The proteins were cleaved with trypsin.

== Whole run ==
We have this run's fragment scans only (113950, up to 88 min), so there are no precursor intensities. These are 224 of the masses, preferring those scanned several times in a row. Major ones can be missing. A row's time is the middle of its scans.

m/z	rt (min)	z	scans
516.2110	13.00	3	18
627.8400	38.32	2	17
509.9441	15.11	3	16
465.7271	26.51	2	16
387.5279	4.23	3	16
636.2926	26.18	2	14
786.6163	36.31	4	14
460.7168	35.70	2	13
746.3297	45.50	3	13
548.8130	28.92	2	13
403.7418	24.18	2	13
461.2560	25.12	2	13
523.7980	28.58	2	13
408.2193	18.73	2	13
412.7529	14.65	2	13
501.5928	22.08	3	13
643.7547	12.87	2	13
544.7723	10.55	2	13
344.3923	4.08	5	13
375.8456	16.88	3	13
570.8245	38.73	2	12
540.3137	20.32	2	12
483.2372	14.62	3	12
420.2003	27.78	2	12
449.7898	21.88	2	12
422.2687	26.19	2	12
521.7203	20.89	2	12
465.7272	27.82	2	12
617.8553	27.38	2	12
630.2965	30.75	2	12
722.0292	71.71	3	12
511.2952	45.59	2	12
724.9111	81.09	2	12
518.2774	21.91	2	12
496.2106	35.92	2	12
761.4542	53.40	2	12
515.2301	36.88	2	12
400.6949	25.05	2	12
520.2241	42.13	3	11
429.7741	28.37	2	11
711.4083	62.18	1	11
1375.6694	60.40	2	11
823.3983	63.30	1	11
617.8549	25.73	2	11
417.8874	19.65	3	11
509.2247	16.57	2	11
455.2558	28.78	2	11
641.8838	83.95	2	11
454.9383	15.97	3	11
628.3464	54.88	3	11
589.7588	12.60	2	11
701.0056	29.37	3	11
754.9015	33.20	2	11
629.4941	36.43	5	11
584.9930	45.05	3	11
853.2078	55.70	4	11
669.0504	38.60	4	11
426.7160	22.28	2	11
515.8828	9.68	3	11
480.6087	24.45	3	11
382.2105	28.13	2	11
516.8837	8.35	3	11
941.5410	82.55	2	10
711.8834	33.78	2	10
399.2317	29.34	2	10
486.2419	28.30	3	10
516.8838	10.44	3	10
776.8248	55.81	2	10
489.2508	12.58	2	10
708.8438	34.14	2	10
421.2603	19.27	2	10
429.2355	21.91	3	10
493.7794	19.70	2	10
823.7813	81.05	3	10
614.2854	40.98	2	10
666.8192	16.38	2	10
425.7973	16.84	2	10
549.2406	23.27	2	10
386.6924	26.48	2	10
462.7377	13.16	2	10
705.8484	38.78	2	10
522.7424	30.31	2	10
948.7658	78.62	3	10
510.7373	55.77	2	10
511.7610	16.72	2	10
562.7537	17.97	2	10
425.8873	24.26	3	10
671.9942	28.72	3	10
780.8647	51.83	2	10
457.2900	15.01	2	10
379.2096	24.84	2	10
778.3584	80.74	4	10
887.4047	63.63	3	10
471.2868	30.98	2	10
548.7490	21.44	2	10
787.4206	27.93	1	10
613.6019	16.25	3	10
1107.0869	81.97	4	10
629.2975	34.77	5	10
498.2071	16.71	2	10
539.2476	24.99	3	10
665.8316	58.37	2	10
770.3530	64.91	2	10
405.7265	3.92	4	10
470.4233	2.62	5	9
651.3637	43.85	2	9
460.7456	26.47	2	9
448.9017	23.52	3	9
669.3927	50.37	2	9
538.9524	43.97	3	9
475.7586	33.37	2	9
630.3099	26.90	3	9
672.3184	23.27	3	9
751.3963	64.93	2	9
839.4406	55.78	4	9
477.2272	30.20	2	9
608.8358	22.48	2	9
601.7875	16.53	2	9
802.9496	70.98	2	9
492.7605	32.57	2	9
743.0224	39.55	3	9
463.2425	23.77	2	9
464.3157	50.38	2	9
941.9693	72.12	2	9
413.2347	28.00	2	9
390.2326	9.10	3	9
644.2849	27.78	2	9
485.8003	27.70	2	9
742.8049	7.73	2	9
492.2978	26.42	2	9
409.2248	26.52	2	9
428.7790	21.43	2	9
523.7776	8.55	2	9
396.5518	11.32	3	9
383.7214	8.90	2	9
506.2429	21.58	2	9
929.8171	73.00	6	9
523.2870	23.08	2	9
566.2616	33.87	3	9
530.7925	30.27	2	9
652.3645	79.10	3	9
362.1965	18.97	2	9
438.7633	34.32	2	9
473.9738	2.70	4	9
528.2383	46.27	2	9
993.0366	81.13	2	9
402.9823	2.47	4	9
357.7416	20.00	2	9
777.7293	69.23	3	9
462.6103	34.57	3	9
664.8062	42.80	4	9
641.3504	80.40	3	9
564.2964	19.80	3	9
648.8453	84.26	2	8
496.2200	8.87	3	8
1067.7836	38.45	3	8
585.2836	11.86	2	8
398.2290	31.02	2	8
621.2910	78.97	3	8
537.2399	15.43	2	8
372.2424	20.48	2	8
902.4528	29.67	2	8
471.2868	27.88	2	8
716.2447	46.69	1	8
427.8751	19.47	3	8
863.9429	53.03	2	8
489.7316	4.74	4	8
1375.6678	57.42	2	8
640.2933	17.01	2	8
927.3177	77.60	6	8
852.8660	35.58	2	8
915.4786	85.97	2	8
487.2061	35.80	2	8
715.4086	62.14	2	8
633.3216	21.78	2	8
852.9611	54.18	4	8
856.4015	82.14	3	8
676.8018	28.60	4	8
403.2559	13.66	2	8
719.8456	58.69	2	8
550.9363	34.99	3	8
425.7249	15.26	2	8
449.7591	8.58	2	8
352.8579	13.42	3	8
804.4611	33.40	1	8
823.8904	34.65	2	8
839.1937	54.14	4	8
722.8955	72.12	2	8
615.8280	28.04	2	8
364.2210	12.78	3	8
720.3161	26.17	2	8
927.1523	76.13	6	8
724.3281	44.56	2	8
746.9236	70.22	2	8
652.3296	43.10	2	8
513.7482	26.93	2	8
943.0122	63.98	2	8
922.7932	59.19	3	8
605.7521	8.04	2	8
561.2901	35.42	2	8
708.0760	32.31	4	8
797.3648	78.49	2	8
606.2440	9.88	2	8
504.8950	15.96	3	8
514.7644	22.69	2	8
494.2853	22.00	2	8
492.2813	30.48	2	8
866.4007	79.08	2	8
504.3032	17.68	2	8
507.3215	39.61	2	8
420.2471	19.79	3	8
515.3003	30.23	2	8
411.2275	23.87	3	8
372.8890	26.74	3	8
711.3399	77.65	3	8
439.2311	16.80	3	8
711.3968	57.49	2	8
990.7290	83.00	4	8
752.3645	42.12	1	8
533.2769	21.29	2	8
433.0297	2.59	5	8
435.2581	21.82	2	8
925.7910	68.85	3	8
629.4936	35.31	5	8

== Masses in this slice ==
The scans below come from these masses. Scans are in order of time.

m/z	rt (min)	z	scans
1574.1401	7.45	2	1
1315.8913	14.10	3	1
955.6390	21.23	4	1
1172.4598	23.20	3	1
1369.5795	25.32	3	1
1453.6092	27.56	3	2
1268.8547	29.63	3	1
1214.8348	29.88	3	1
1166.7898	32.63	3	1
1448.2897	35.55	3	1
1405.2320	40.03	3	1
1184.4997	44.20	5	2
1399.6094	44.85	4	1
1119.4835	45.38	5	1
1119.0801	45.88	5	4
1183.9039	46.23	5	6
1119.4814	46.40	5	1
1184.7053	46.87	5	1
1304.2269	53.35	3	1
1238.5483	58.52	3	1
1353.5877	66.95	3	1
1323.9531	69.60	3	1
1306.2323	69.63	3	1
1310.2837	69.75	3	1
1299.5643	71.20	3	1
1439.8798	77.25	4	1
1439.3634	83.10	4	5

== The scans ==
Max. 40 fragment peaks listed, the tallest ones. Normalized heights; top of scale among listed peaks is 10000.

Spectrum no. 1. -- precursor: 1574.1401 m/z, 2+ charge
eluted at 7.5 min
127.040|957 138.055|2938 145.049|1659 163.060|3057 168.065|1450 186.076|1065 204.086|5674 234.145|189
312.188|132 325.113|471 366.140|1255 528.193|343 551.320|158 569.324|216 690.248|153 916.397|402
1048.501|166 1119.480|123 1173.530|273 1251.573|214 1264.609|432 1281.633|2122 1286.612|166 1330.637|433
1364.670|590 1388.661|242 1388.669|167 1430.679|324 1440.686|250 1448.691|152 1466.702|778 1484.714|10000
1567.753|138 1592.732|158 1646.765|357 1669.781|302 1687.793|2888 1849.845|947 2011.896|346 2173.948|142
Assignments: 234.145 [y2 +SK]; 312.188 [b3 +TPI]; 569.324 [b6 +GTV]; 1048.501 [b10]; 551.320 [b6-H2O]; 138.055 [ox HexNAc fragment]; 168.065 [ox HexNAc-2H2O]; 186.076 [ox HexNAc-H2O]; 204.086 [ox HexNAc]; 366.140 [ox HexHexNAc]; 528.193 [ox Hex2HexNAc]; 1281.633 [Y0]; 1484.714 [Y1]; 1687.793 [Y2]; 1849.845 [Y3]; 2011.896 [Y4]; 2173.948 [Y5]
Ranking:
1) TPIGTVSYN(+1864.63)DSK via the M+1 peak	fairly high, 90%

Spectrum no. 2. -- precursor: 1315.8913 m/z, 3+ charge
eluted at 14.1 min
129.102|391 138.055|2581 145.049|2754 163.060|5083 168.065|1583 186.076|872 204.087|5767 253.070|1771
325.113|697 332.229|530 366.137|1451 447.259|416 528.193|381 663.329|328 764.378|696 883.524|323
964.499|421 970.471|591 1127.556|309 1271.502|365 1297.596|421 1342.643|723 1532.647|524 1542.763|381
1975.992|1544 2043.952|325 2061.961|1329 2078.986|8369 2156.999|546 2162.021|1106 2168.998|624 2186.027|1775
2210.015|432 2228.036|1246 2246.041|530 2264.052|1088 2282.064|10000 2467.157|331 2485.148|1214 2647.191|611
Assignments: 332.229 [y3 +GKK]; 447.259 [y4 +D]; 663.329 [y6 +SE]; 764.378 [y7 +T]; 964.499 [y9 +TV]; 1127.556 [y10 +Y]; 1342.643 [y12 +TN]; 1542.763 [y14 +SI]; 129.102 [y1-H2O]; 1297.596 [b12-H2O]; 138.055 [ox HexNAc fragment]; 168.065 [ox HexNAc-2H2O]; 186.076 [ox HexNAc-H2O]; 204.087 [ox HexNAc]; 366.137 [ox HexHexNAc]; 528.193 [ox Hex2HexNAc]; 2078.986 [Y0]; 2282.064 [Y1]; 2485.148 [Y2]; 2647.191 [Y3]
Ranking:
1) NGTTYSITNYTVTSEDGKK plus an N-glycan of composition HexNAc6Hex4 (+1866.688 Da), site not determined	fairly high, 90%

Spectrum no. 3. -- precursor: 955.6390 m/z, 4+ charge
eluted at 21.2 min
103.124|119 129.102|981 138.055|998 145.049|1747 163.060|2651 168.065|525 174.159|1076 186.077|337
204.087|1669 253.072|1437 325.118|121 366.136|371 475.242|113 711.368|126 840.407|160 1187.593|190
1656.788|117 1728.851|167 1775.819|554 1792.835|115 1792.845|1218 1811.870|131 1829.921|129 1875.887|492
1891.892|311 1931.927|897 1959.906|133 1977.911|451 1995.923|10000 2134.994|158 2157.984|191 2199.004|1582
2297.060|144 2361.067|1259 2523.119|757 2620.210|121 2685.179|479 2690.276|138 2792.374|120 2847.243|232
Assignments: 475.242 [y3 +YHR]; 711.368 [y5 +HV]; 840.407 [y6 +E]; 1187.593 [y9 +SFL]; 138.055 [ox HexNAc fragment]; 168.065 [ox HexNAc-2H2O]; 186.077 [ox HexNAc-H2O]; 204.087 [ox HexNAc]; 366.136 [ox HexHexNAc]; 1792.845 [Y0]; 1995.923 [Y1]; 2199.004 [Y2]; 2361.067 [Y3]; 2523.119 [Y4]; 2685.179 [Y5]
Ranking:
1) M(+15.99)N(+2026.69)ASSVSFLEHVYHR	fairly high, 90%

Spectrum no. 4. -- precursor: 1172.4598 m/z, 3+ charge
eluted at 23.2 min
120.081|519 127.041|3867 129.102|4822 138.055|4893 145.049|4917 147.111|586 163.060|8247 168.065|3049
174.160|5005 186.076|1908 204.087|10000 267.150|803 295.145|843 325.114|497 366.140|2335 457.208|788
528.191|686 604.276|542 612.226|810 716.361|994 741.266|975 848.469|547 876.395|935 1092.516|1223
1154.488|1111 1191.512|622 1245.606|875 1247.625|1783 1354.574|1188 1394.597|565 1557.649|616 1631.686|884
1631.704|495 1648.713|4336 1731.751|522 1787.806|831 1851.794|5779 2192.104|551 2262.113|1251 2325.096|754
Assignments: 147.111 [y1 +K]; 457.208 [y3 +YM(+15.99)]; 604.276 [y4 +F]; 876.395 [y7 +GSQ]; 1191.512 [y10 +SNN]; 1354.574 [y11 +Y]; 295.145 [b2 +FF]; 129.102 [y1-H2O]; 267.150 [a2]; 138.055 [ox HexNAc fragment]; 168.065 [ox HexNAc-2H2O]; 186.076 [ox HexNAc-H2O]; 204.087 [ox HexNAc]; 366.140 [ox HexHexNAc]; 528.191 [ox Hex2HexNAc]; 1648.713 [Y0]; 1851.794 [Y1]; 120.081 [immonium F]
Ranking:
1) FFYSNN(+1864.63)GSQFYM(+15.99)K via the M+2 peak	fairly high, 90%

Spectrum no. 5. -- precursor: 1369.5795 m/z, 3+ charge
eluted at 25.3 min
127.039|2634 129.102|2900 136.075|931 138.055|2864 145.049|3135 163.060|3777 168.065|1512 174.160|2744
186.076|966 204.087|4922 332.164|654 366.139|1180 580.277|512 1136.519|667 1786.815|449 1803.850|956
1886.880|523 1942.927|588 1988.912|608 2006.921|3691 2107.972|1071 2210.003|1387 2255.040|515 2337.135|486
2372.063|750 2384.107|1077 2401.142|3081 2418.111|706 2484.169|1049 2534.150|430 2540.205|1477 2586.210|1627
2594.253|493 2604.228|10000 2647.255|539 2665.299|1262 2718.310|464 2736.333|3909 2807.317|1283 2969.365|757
Assignments: nothing assigned
Ranking: unassigned

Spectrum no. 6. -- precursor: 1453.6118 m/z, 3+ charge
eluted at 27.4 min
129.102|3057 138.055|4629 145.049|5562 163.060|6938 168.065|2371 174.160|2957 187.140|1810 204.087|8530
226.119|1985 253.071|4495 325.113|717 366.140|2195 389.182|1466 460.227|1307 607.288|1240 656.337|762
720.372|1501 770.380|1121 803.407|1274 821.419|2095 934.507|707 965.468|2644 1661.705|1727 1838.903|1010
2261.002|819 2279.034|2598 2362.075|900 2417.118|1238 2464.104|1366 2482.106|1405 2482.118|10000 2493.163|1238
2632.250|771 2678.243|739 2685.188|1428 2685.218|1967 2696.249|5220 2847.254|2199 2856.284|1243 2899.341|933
Assignments: nothing assigned
Ranking: not identified

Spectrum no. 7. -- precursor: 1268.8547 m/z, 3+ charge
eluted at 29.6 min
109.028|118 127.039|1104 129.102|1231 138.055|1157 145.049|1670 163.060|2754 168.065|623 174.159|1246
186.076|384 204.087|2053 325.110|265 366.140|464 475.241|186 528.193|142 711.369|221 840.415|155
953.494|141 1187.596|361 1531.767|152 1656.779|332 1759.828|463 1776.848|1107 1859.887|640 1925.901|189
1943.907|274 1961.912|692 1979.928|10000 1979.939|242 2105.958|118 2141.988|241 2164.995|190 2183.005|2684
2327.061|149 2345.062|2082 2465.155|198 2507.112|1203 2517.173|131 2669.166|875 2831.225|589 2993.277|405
Assignments: 475.241 [y3 +YHR]; 711.369 [y5 +HV]; 840.415 [y6 +E]; 953.494 [y7 +L]; 1187.596 [y9 +SF]; 1531.767 [y13]; 138.055 [ox HexNAc fragment]; 168.065 [ox HexNAc-2H2O]; 186.076 [ox HexNAc-H2O]; 204.087 [ox HexNAc]; 366.140 [ox HexHexNAc]; 528.193 [ox Hex2HexNAc]; 2141.988 [Y1+Fuc]; 2345.062 [Y2+Fuc]
Ranking:
1) M(+15.99)N(+2010.69)ASSVSFLEHVYHR via the M+1 peak	fairly high, 90%

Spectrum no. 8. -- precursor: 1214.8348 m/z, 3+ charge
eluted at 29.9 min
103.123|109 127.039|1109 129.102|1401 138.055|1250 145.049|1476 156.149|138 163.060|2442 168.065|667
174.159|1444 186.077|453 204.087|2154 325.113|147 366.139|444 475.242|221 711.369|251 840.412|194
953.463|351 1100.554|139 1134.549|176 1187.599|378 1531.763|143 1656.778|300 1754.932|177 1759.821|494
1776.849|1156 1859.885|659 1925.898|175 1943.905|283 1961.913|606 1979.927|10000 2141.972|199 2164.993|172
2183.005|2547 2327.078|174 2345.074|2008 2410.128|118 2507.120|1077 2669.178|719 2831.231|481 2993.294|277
Assignments: 475.242 [y3 +YHR]; 711.369 [y5 +HV]; 840.412 [y6 +E]; 1100.554 [y8 +FL]; 1187.599 [y9 +S]; 1531.763 [y13]; 138.055 [ox HexNAc fragment]; 168.065 [ox HexNAc-2H2O]; 186.077 [ox HexNAc-H2O]; 204.087 [ox HexNAc]; 366.139 [ox HexHexNAc]; 2141.972 [Y1+Fuc]; 2345.074 [Y2+Fuc]
Ranking:
1) M(+15.99)N(+1848.64)ASSVSFLEHVYHR via the M+1 peak	fairly high, 90%

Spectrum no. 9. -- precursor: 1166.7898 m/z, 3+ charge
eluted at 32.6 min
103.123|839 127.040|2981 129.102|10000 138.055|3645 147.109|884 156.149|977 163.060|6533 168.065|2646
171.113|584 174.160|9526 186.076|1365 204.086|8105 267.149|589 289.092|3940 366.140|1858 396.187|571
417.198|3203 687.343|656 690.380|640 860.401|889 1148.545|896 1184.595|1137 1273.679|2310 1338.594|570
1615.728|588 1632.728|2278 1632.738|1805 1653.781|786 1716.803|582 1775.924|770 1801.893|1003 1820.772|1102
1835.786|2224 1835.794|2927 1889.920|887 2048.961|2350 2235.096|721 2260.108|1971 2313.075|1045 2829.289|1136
Assignments: nothing assigned
Ranking: none found

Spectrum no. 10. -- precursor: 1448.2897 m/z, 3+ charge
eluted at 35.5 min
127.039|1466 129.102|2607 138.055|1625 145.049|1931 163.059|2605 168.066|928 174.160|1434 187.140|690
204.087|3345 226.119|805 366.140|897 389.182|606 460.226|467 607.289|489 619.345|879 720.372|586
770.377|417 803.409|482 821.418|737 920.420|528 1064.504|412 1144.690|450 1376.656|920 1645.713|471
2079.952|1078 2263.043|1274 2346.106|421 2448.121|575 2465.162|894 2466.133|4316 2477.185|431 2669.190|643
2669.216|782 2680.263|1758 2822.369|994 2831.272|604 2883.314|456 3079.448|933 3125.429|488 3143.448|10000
Assignments: nothing assigned
Ranking: no confident match

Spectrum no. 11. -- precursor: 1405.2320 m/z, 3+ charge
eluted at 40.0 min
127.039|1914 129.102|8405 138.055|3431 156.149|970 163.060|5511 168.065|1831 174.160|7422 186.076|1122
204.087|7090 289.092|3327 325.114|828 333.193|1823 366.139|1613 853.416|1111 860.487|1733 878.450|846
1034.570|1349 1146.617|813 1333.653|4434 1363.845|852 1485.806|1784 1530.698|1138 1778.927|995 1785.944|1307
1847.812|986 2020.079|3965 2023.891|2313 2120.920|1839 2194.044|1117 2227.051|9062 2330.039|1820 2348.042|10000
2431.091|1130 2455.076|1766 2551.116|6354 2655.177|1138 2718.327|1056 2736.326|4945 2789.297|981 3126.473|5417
Assignments: 333.193 [y2 +WK]; 853.416 [y6]; 1847.812 [y14]; 2120.920 [y17 +TAT]; 129.102 [y1-H2O]; 138.055 [ox HexNAc fragment]; 168.065 [ox HexNAc-2H2O]; 186.076 [ox HexNAc-H2O]; 204.087 [ox HexNAc]; 366.139 [ox HexHexNAc]; 2348.042 [Y0]; 2551.116 [Y1]
Ranking:
1) N(+1864.63)LTATSYDDDYHVYEIDWK via the M+1 peak	fairly high, 90%

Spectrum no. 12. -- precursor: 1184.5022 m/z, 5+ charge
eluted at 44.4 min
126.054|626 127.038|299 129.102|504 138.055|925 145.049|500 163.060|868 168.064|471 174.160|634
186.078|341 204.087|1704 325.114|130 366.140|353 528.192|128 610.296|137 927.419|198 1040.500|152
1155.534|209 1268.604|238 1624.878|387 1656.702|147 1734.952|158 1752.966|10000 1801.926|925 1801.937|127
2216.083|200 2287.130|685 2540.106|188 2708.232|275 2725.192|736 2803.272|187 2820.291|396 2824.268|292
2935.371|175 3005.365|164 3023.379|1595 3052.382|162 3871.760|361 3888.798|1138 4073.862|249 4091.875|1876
Assignments: nothing assigned
Ranking: no peptide assigned

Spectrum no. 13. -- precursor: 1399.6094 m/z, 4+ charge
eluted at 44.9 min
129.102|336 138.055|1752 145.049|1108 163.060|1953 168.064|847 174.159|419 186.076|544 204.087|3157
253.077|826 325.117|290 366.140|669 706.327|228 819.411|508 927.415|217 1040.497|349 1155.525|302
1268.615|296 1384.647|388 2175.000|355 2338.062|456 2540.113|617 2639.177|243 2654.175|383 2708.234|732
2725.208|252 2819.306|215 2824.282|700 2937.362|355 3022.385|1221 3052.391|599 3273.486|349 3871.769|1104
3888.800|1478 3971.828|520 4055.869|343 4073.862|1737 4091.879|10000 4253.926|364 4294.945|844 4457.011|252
Assignments: 706.327 [b7]; 819.411 [b8 +I]; 1384.647 [b13]; 2175.000 [b20]; 2338.062 [b21 +Y]; 2540.113 [b23 +SD]; 2654.175 [b24 +N]; 2725.208 [b25 +A]; 2824.282 [b26 +V]; 2937.362 [b27 +L]; 3052.391 [b28 +D]; 138.055 [ox HexNAc fragment]; 168.064 [ox HexNAc-2H2O]; 186.076 [ox HexNAc-H2O]; 204.087 [ox HexNAc]; 366.140 [ox HexHexNAc]; 1155.525 [Y4 4+]; 3888.800 [Y0]; 4091.879 [Y1]; 4294.945 [Y2]; 4457.011 [Y3]
Ranking:
1) GPSQAQHISYSLDGGYTFQHYSDNAVLDIN(+1704.63)SSNFR via the M+2 peak	fairly high, 90%

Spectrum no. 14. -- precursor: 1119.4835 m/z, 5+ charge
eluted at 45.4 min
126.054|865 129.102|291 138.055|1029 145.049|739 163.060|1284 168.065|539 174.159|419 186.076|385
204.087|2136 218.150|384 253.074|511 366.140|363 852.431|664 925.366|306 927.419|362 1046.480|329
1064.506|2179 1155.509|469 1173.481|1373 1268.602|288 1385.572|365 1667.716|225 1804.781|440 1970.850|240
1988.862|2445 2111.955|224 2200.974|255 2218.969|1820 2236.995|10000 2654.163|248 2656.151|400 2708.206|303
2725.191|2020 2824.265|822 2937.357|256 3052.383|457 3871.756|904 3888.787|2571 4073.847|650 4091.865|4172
Assignments: nothing assigned
Ranking: not identified

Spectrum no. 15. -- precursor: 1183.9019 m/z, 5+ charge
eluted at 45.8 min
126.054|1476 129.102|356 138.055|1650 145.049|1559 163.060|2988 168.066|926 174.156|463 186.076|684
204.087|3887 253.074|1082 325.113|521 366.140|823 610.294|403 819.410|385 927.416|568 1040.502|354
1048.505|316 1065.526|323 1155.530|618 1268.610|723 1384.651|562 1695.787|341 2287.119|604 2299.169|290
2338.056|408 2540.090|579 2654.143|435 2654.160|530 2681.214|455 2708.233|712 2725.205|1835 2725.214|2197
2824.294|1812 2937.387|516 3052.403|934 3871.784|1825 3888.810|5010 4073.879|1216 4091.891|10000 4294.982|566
Assignments: 610.294 [y5]; 1065.526 [y9]; 819.410 [b8]; 1384.651 [b13]; 2338.056 [b21]; 2540.090 [b23 +SD]; 2654.160 [b24 +N]; 2725.205 [b25 +A]; 2824.294 [b26 +V]; 2937.387 [b27 +L]; 3052.403 [b28 +D]; 1048.505 [y9-NH3]; 138.055 [ox HexNAc fragment]; 168.066 [ox HexNAc-2H2O]; 186.076 [ox HexNAc-H2O]; 204.087 [ox HexNAc]; 366.140 [ox HexHexNAc]; 1155.530 [Y4 4+]; 3888.810 [Y0]; 4091.891 [Y1]; 4294.982 [Y2]
Ranking:
1) GPSQAQHISYSLDGGYTFQHYSDNAVLDIN(+2026.69)SSNFR	fairly high, 90%

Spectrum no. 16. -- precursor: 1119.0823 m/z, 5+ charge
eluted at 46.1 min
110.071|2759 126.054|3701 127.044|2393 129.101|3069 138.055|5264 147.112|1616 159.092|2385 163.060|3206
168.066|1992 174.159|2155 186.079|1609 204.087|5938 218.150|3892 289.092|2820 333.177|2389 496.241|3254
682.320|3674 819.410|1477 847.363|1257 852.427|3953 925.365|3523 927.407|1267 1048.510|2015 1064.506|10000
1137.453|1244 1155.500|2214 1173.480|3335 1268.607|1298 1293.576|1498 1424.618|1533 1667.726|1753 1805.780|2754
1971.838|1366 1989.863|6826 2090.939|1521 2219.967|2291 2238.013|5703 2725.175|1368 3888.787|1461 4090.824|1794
Assignments: nothing assigned
Ranking: no reliable match

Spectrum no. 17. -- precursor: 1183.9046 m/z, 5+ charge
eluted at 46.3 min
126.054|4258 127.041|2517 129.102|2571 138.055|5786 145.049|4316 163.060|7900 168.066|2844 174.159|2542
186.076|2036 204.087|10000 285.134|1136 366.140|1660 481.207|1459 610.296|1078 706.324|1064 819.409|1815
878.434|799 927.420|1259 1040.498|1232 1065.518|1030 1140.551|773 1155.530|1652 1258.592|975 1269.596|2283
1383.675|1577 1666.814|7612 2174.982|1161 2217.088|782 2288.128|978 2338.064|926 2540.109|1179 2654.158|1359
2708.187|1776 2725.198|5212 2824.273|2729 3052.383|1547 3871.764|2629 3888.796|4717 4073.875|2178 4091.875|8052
Assignments: 610.296 [y5]; 1065.518 [y9]; 706.324 [b7]; 819.409 [b8 +I]; 2174.982 [b20]; 2338.064 [b21 +Y]; 2540.109 [b23 +SD]; 2654.158 [b24 +N]; 2725.198 [b25 +A]; 2824.273 [b26 +V]; 3052.383 [b28 +LD]; 2708.187 [b25-NH3]; 138.055 [ox HexNAc fragment]; 168.066 [ox HexNAc-2H2O]; 186.076 [ox HexNAc-H2O]; 204.087 [ox HexNAc]; 366.140 [ox HexHexNAc]; 1155.530 [Y4 4+]; 3888.796 [Y0]; 4091.875 [Y1]
Ranking:
1) GPSQAQHISYSLDGGYTFQHYSDNAVLDIN(+2026.69)SSNFR	fairly high, 90%

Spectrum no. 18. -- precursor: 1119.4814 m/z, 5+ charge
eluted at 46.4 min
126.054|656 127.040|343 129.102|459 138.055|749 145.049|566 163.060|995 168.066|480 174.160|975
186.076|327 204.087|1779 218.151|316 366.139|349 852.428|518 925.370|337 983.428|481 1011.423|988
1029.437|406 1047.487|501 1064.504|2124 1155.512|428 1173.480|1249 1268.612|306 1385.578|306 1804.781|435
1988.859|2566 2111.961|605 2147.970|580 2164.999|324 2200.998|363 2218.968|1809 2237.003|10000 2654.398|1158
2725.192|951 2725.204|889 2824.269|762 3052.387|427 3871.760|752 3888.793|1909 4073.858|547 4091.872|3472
Assignments: nothing assigned
Ranking: no peptide assigned

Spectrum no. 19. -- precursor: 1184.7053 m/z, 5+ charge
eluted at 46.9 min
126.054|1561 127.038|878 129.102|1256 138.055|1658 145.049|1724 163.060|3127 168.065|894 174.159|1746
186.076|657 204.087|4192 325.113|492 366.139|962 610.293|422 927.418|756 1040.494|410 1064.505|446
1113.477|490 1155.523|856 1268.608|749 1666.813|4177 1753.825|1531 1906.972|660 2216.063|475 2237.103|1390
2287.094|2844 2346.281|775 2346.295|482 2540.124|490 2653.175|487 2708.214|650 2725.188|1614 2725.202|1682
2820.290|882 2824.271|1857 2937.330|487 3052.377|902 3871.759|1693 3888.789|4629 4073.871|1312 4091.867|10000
Assignments: 610.293 [y5]; 2820.290 [y25]; 2540.124 [b23]; 2725.188 [b25 +NA]; 2824.271 [b26 +V]; 2937.330 [b27 +L]; 3052.377 [b28 +D]; 138.055 [ox HexNAc fragment]; 168.065 [ox HexNAc-2H2O]; 186.076 [ox HexNAc-H2O]; 204.087 [ox HexNAc]; 366.139 [ox HexHexNAc]; 1155.523 [Y4 4+]; 3888.789 [Y0]; 4091.867 [Y1]
Ranking:
1) GPSQAQHISYSLDGGYTFQHYSDNAVLDIN(+2028.74)SSNFR via the M+2 peak	fairly high, 90%

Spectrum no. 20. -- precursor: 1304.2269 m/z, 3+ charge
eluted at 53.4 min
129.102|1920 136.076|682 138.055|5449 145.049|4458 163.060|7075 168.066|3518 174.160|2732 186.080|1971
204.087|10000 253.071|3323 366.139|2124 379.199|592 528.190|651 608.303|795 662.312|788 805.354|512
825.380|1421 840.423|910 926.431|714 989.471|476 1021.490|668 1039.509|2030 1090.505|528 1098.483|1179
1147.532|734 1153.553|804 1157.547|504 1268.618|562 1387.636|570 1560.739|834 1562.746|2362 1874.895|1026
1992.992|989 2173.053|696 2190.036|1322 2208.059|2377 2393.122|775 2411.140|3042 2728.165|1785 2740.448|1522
Assignments: 379.199 [y3 +FNV]; 608.303 [y5 +TQ]; 662.312 [b6]; 825.380 [b7 +Y]; 926.431 [b8 +T]; 1039.509 [b9 +I]; 1153.553 [b10 +N]; 1387.636 [b12 +SF]; 1021.490 [b9-H2O]; 138.055 [ox HexNAc fragment]; 168.066 [ox HexNAc-2H2O]; 204.087 [ox HexNAc]; 366.139 [ox HexHexNAc]; 528.190 [ox Hex2HexNAc]; 2208.059 [Y0]; 2411.140 [Y1]; 136.076 [immonium Y]
Ranking:
1) SPYDKAYTINSFN(+1702.58)VTQFNV	fairly high, 90%

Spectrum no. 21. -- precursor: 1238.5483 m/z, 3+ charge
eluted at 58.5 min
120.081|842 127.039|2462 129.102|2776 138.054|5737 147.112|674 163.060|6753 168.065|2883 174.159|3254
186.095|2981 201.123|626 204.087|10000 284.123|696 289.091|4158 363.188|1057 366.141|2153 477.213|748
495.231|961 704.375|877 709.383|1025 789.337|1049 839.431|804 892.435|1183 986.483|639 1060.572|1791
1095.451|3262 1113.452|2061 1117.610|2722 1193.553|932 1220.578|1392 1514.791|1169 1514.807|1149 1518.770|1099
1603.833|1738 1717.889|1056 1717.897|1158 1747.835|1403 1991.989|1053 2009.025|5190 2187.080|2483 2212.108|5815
Assignments: 147.112 [y1 +K]; 363.188 [y3 +DT]; 704.375 [y6 +DLL]; 1117.610 [y10]; 709.383 [y13 2+ +SNV]; 1514.807 [y14 +P]; 495.231 [b4]; 892.435 [b8]; 129.102 [y1-H2O]; 477.213 [b4-H2O]; 138.054 [ox HexNAc fragment]; 168.065 [ox HexNAc-2H2O]; 204.087 [ox HexNAc]; 366.141 [ox HexHexNAc]; 2009.025 [Y0]; 2212.108 [Y1]; 201.123 [IS internal]; 120.081 [immonium F]
Ranking:
1) FISM(+15.99)PSN(+1702.58)VSNIVDLLDTK via the M+2 peak	fairly high, 90%

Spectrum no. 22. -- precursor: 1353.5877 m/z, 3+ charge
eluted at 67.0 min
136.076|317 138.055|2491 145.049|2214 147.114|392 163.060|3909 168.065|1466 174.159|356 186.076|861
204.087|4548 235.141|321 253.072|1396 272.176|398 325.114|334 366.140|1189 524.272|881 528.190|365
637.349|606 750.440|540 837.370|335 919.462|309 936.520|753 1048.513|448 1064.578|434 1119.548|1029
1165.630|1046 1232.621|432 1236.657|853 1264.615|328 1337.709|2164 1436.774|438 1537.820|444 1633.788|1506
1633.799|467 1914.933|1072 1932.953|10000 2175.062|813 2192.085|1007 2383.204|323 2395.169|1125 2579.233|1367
Assignments: 147.114 [y1 +K]; 524.272 [y4 +DYV]; 637.349 [y5 +I]; 750.440 [y6 +L]; 936.520 [y7 +W]; 1064.578 [y8 +Q]; 1165.630 [y9 +T]; 1236.657 [y10 +A]; 1337.709 [y11 +T]; 1436.774 [y12 +V]; 1537.820 [y13 +T]; 837.370 [b7-H2O]; 235.141 [a2]; 138.055 [ox HexNAc fragment]; 168.065 [ox HexNAc-2H2O]; 186.076 [ox HexNAc-H2O]; 204.087 [ox HexNAc]; 366.140 [ox HexHexNAc]; 528.190 [ox Hex2HexNAc]; 2192.085 [Y0]; 2395.169 [Y1]; 136.076 [immonium Y]
Ranking:
1) YVYN(+1864.63)DTVTATQWLIDYVK via the M+2 peak	fairly high, 90%

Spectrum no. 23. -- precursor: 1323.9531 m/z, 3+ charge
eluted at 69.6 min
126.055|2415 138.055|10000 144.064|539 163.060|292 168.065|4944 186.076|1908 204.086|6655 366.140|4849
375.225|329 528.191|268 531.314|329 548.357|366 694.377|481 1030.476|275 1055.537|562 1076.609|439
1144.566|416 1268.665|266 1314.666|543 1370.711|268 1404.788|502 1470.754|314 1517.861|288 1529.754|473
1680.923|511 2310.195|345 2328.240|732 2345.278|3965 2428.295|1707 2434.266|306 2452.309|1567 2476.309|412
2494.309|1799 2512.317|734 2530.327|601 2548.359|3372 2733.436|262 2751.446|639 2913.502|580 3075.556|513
Assignments: 548.357 [y4]; 1076.609 [y9]; 1404.788 [y12 +NTL]; 1517.861 [y13 +I]; 1680.923 [y14 +Y]; 1055.537 [b9]; 694.377 [y12-NH3 2+]; 138.055 [ox HexNAc fragment]; 144.064 [ox HexNAc fragment]; 168.065 [ox HexNAc-2H2O]; 186.076 [ox HexNAc-H2O]; 204.086 [ox HexNAc]; 366.140 [ox HexHexNAc]; 528.191 [ox Hex2HexNAc]; 2345.278 [Y0]; 2548.359 [Y1]; 2751.446 [Y2]; 2913.502 [Y3]; 3075.556 [Y4]
Ranking:
1) N(+1622.58)QTHAIYINTLSLVNDFIIR via the M+2 peak	fairly high, 90%

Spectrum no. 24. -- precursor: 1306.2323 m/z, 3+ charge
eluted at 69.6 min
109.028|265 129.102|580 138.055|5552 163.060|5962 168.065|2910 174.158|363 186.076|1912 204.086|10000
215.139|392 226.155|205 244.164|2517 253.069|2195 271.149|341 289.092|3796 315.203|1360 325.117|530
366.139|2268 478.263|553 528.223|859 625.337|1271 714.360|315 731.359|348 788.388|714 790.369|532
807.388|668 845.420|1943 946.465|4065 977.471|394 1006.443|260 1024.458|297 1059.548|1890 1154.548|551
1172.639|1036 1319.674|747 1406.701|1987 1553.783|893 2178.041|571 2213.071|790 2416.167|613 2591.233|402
Assignments: 244.164 [y2 +PK]; 315.203 [y3 +A]; 478.263 [y4 +Y]; 625.337 [y5 +F]; 788.388 [y6 +Y]; 845.420 [y7 +G]; 946.465 [y8 +T]; 1059.548 [y9 +I]; 1172.639 [y10 +L]; 1319.674 [y11 +M(+15.99)]; 1406.701 [y12 +S]; 1553.783 [y13 +F]; 807.388 [b7]; 1154.548 [b10 +SM(+15.99)L]; 129.102 [y1-H2O]; 226.155 [y2-H2O]; 977.471 [y17-NH3 2+]; 790.369 [b7-NH3]; 215.139 [a2]; 138.055 [ox HexNAc fragment]; 168.065 [ox HexNAc-2H2O]; 186.076 [ox HexNAc-H2O]; 204.086 [ox HexNAc]; 366.139 [ox HexHexNAc]; 2213.071 [Y0]; 2416.167 [Y1]
Ranking:
1) EITTTN(+1702.58)FSM(+15.99)LITGYFYAPK via the M+1 peak	fairly high, 90%

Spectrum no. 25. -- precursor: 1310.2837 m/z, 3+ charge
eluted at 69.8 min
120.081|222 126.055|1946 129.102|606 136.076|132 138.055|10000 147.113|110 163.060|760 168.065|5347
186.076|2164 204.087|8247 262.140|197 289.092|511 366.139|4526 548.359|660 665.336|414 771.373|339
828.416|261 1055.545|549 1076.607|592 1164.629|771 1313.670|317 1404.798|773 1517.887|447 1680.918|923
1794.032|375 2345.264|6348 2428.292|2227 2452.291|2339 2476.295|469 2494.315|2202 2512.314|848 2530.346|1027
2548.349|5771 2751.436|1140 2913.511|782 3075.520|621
Assignments: 548.359 [y4]; 1076.607 [y9]; 1404.798 [y12 +NTL]; 1517.887 [y13 +I]; 1680.918 [y14 +Y]; 1794.032 [y15 +I]; 665.336 [b6]; 828.416 [b7 +Y]; 1055.545 [b9 +IN]; 138.055 [ox HexNAc fragment]; 168.065 [ox HexNAc-2H2O]; 186.076 [ox HexNAc-H2O]; 204.087 [ox HexNAc]; 366.139 [ox HexHexNAc]; 2345.264 [Y0]; 2548.349 [Y1]; 2751.436 [Y2]; 2913.511 [Y3]; 3075.520 [Y4]; 120.081 [immonium F]; 136.076 [immonium Y]
Ranking:
1) N(+1581.56)QTHAIYINTLSLVNDFIIR via the M+2 peak	fairly high, 90%

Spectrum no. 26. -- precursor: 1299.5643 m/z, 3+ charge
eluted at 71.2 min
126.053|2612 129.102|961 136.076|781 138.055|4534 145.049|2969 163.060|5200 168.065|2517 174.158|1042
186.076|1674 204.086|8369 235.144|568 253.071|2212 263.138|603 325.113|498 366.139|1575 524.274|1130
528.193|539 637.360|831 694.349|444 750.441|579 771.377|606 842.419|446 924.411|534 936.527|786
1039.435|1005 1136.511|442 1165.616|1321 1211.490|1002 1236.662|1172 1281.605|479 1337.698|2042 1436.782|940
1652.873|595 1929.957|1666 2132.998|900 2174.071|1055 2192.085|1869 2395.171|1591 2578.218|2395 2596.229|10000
Assignments: 524.274 [y4]; 637.360 [y5 +I]; 750.441 [y6 +L]; 936.527 [y7 +W]; 1165.616 [y9 +TQ]; 1236.662 [y10 +A]; 1337.698 [y11 +T]; 1436.782 [y12 +V]; 1652.873 [y14 +DT]; 1929.957 [y16 +YN]; 263.138 [b2 +YV]; 129.102 [y1-H2O]; 235.144 [a2]; 138.055 [ox HexNAc fragment]; 168.065 [ox HexNAc-2H2O]; 186.076 [ox HexNAc-H2O]; 204.086 [ox HexNAc]; 366.139 [ox HexHexNAc]; 528.193 [ox Hex2HexNAc]; 2192.085 [Y0]; 2395.171 [Y1]; 136.076 [immonium Y]
Ranking:
1) YVYN(+1702.58)DTVTATQWLIDYVK via the M+2 peak	fairly high, 90%

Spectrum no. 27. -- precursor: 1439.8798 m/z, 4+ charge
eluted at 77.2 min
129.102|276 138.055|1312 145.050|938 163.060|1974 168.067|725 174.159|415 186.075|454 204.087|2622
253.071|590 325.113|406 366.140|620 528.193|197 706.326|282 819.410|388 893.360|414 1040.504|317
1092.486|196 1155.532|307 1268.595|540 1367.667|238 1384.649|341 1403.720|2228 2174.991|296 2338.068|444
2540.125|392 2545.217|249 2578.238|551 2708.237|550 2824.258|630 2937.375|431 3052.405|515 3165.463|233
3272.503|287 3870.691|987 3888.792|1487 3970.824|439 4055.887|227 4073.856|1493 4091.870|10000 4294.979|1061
Assignments: 706.326 [b7]; 819.410 [b8 +I]; 1384.649 [b13]; 2174.991 [b20]; 2338.068 [b21 +Y]; 2540.125 [b23 +SD]; 2824.258 [b26 +NAV]; 2937.375 [b27 +L]; 3052.405 [b28 +D]; 3165.463 [b29 +I]; 138.055 [ox HexNAc fragment]; 168.067 [ox HexNAc-2H2O]; 186.075 [ox HexNAc-H2O]; 204.087 [ox HexNAc]; 366.140 [ox HexHexNAc]; 528.193 [ox Hex2HexNAc]; 1155.532 [Y4 4+]; 3888.792 [Y0]; 4091.870 [Y1]; 4294.979 [Y2]
Ranking:
1) GPSQAQHISYSLDGGYTFQHYSDNAVLDIN(+1866.69)SSNFR via the M+1 peak	fairly high, 90%

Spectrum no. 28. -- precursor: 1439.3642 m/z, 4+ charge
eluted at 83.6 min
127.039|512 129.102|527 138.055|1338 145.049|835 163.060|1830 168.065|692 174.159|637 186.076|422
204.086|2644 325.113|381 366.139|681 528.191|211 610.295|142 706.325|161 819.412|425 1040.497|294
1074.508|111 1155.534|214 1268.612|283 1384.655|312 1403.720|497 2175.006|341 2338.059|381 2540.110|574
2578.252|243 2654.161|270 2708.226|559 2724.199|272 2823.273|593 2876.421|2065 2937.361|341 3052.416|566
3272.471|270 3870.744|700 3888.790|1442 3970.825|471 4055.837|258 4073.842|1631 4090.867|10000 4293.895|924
Assignments: 610.295 [y5]; 706.325 [b7]; 819.412 [b8 +I]; 1384.655 [b13]; 2175.006 [b20]; 2338.059 [b21 +Y]; 2540.110 [b23 +SD]; 2654.161 [b24 +N]; 2937.361 [b27 +AVL]; 3052.416 [b28 +D]; 138.055 [ox HexNAc fragment]; 168.065 [ox HexNAc-2H2O]; 186.076 [ox HexNAc-H2O]; 204.086 [ox HexNAc]; 366.139 [ox HexHexNAc]; 528.191 [ox Hex2HexNAc]; 1074.508 [Y2 4+]; 1155.534 [Y4 4+]; 3888.790 [Y0]
Ranking:
1) GPSQAQHISYSLDGGYTFQHYSDNAVLDIN(+1864.63)SSNFR via the M+1 peak	fairly high, 90%

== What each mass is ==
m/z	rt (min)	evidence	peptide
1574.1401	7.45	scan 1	TPIGTVSYN(+1864.63)DSK via the M+1 peak
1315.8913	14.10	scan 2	NGTTYSITNYTVTSEDGKK, carrying an N-glycan of composition HexNAc6Hex4 (+1866.688 Da) at an undetermined site
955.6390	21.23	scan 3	M(+15.99)N(+2026.69)ASSVSFLEHVYHR
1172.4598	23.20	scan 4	FFYSNN(+1864.63)GSQFYM(+15.99)K via the M+2 peak
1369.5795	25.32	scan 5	unknown
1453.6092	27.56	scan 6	unknown
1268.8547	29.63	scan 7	M(+15.99)N(+2010.69)ASSVSFLEHVYHR via the M+1 peak
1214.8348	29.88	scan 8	M(+15.99)N(+1848.64)ASSVSFLEHVYHR via the M+1 peak
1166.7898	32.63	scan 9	unknown
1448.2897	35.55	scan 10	unknown
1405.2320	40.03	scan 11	N(+1864.63)LTATSYDDDYHVYEIDWK via the M+1 peak
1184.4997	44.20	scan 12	unknown
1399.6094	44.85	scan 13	GPSQAQHISYSLDGGYTFQHYSDNAVLDIN(+1704.63)SSNFR via the M+2 peak
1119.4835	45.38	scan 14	unknown
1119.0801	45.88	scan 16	unknown
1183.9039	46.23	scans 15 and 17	GPSQAQHISYSLDGGYTFQHYSDNAVLDIN(+2026.69)SSNFR
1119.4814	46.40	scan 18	unknown
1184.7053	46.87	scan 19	GPSQAQHISYSLDGGYTFQHYSDNAVLDIN(+2028.74)SSNFR via the M+2 peak
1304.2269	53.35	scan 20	SPYDKAYTINSFN(+1702.58)VTQFNV
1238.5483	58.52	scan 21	FISM(+15.99)PSN(+1702.58)VSNIVDLLDTK via the M+2 peak
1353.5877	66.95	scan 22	YVYN(+1864.63)DTVTATQWLIDYVK via the M+2 peak
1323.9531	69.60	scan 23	N(+1622.58)QTHAIYINTLSLVNDFIIR via the M+2 peak
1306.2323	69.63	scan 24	EITTTN(+1702.58)FSM(+15.99)LITGYFYAPK via the M+1 peak
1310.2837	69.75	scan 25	N(+1581.56)QTHAIYINTLSLVNDFIIR via the M+2 peak
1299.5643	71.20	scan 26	YVYN(+1702.58)DTVTATQWLIDYVK via the M+2 peak
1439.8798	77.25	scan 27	GPSQAQHISYSLDGGYTFQHYSDNAVLDIN(+1866.69)SSNFR via the M+1 peak
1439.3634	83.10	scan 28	GPSQAQHISYSLDGGYTFQHYSDNAVLDIN(+1864.63)SSNFR via the M+1 peak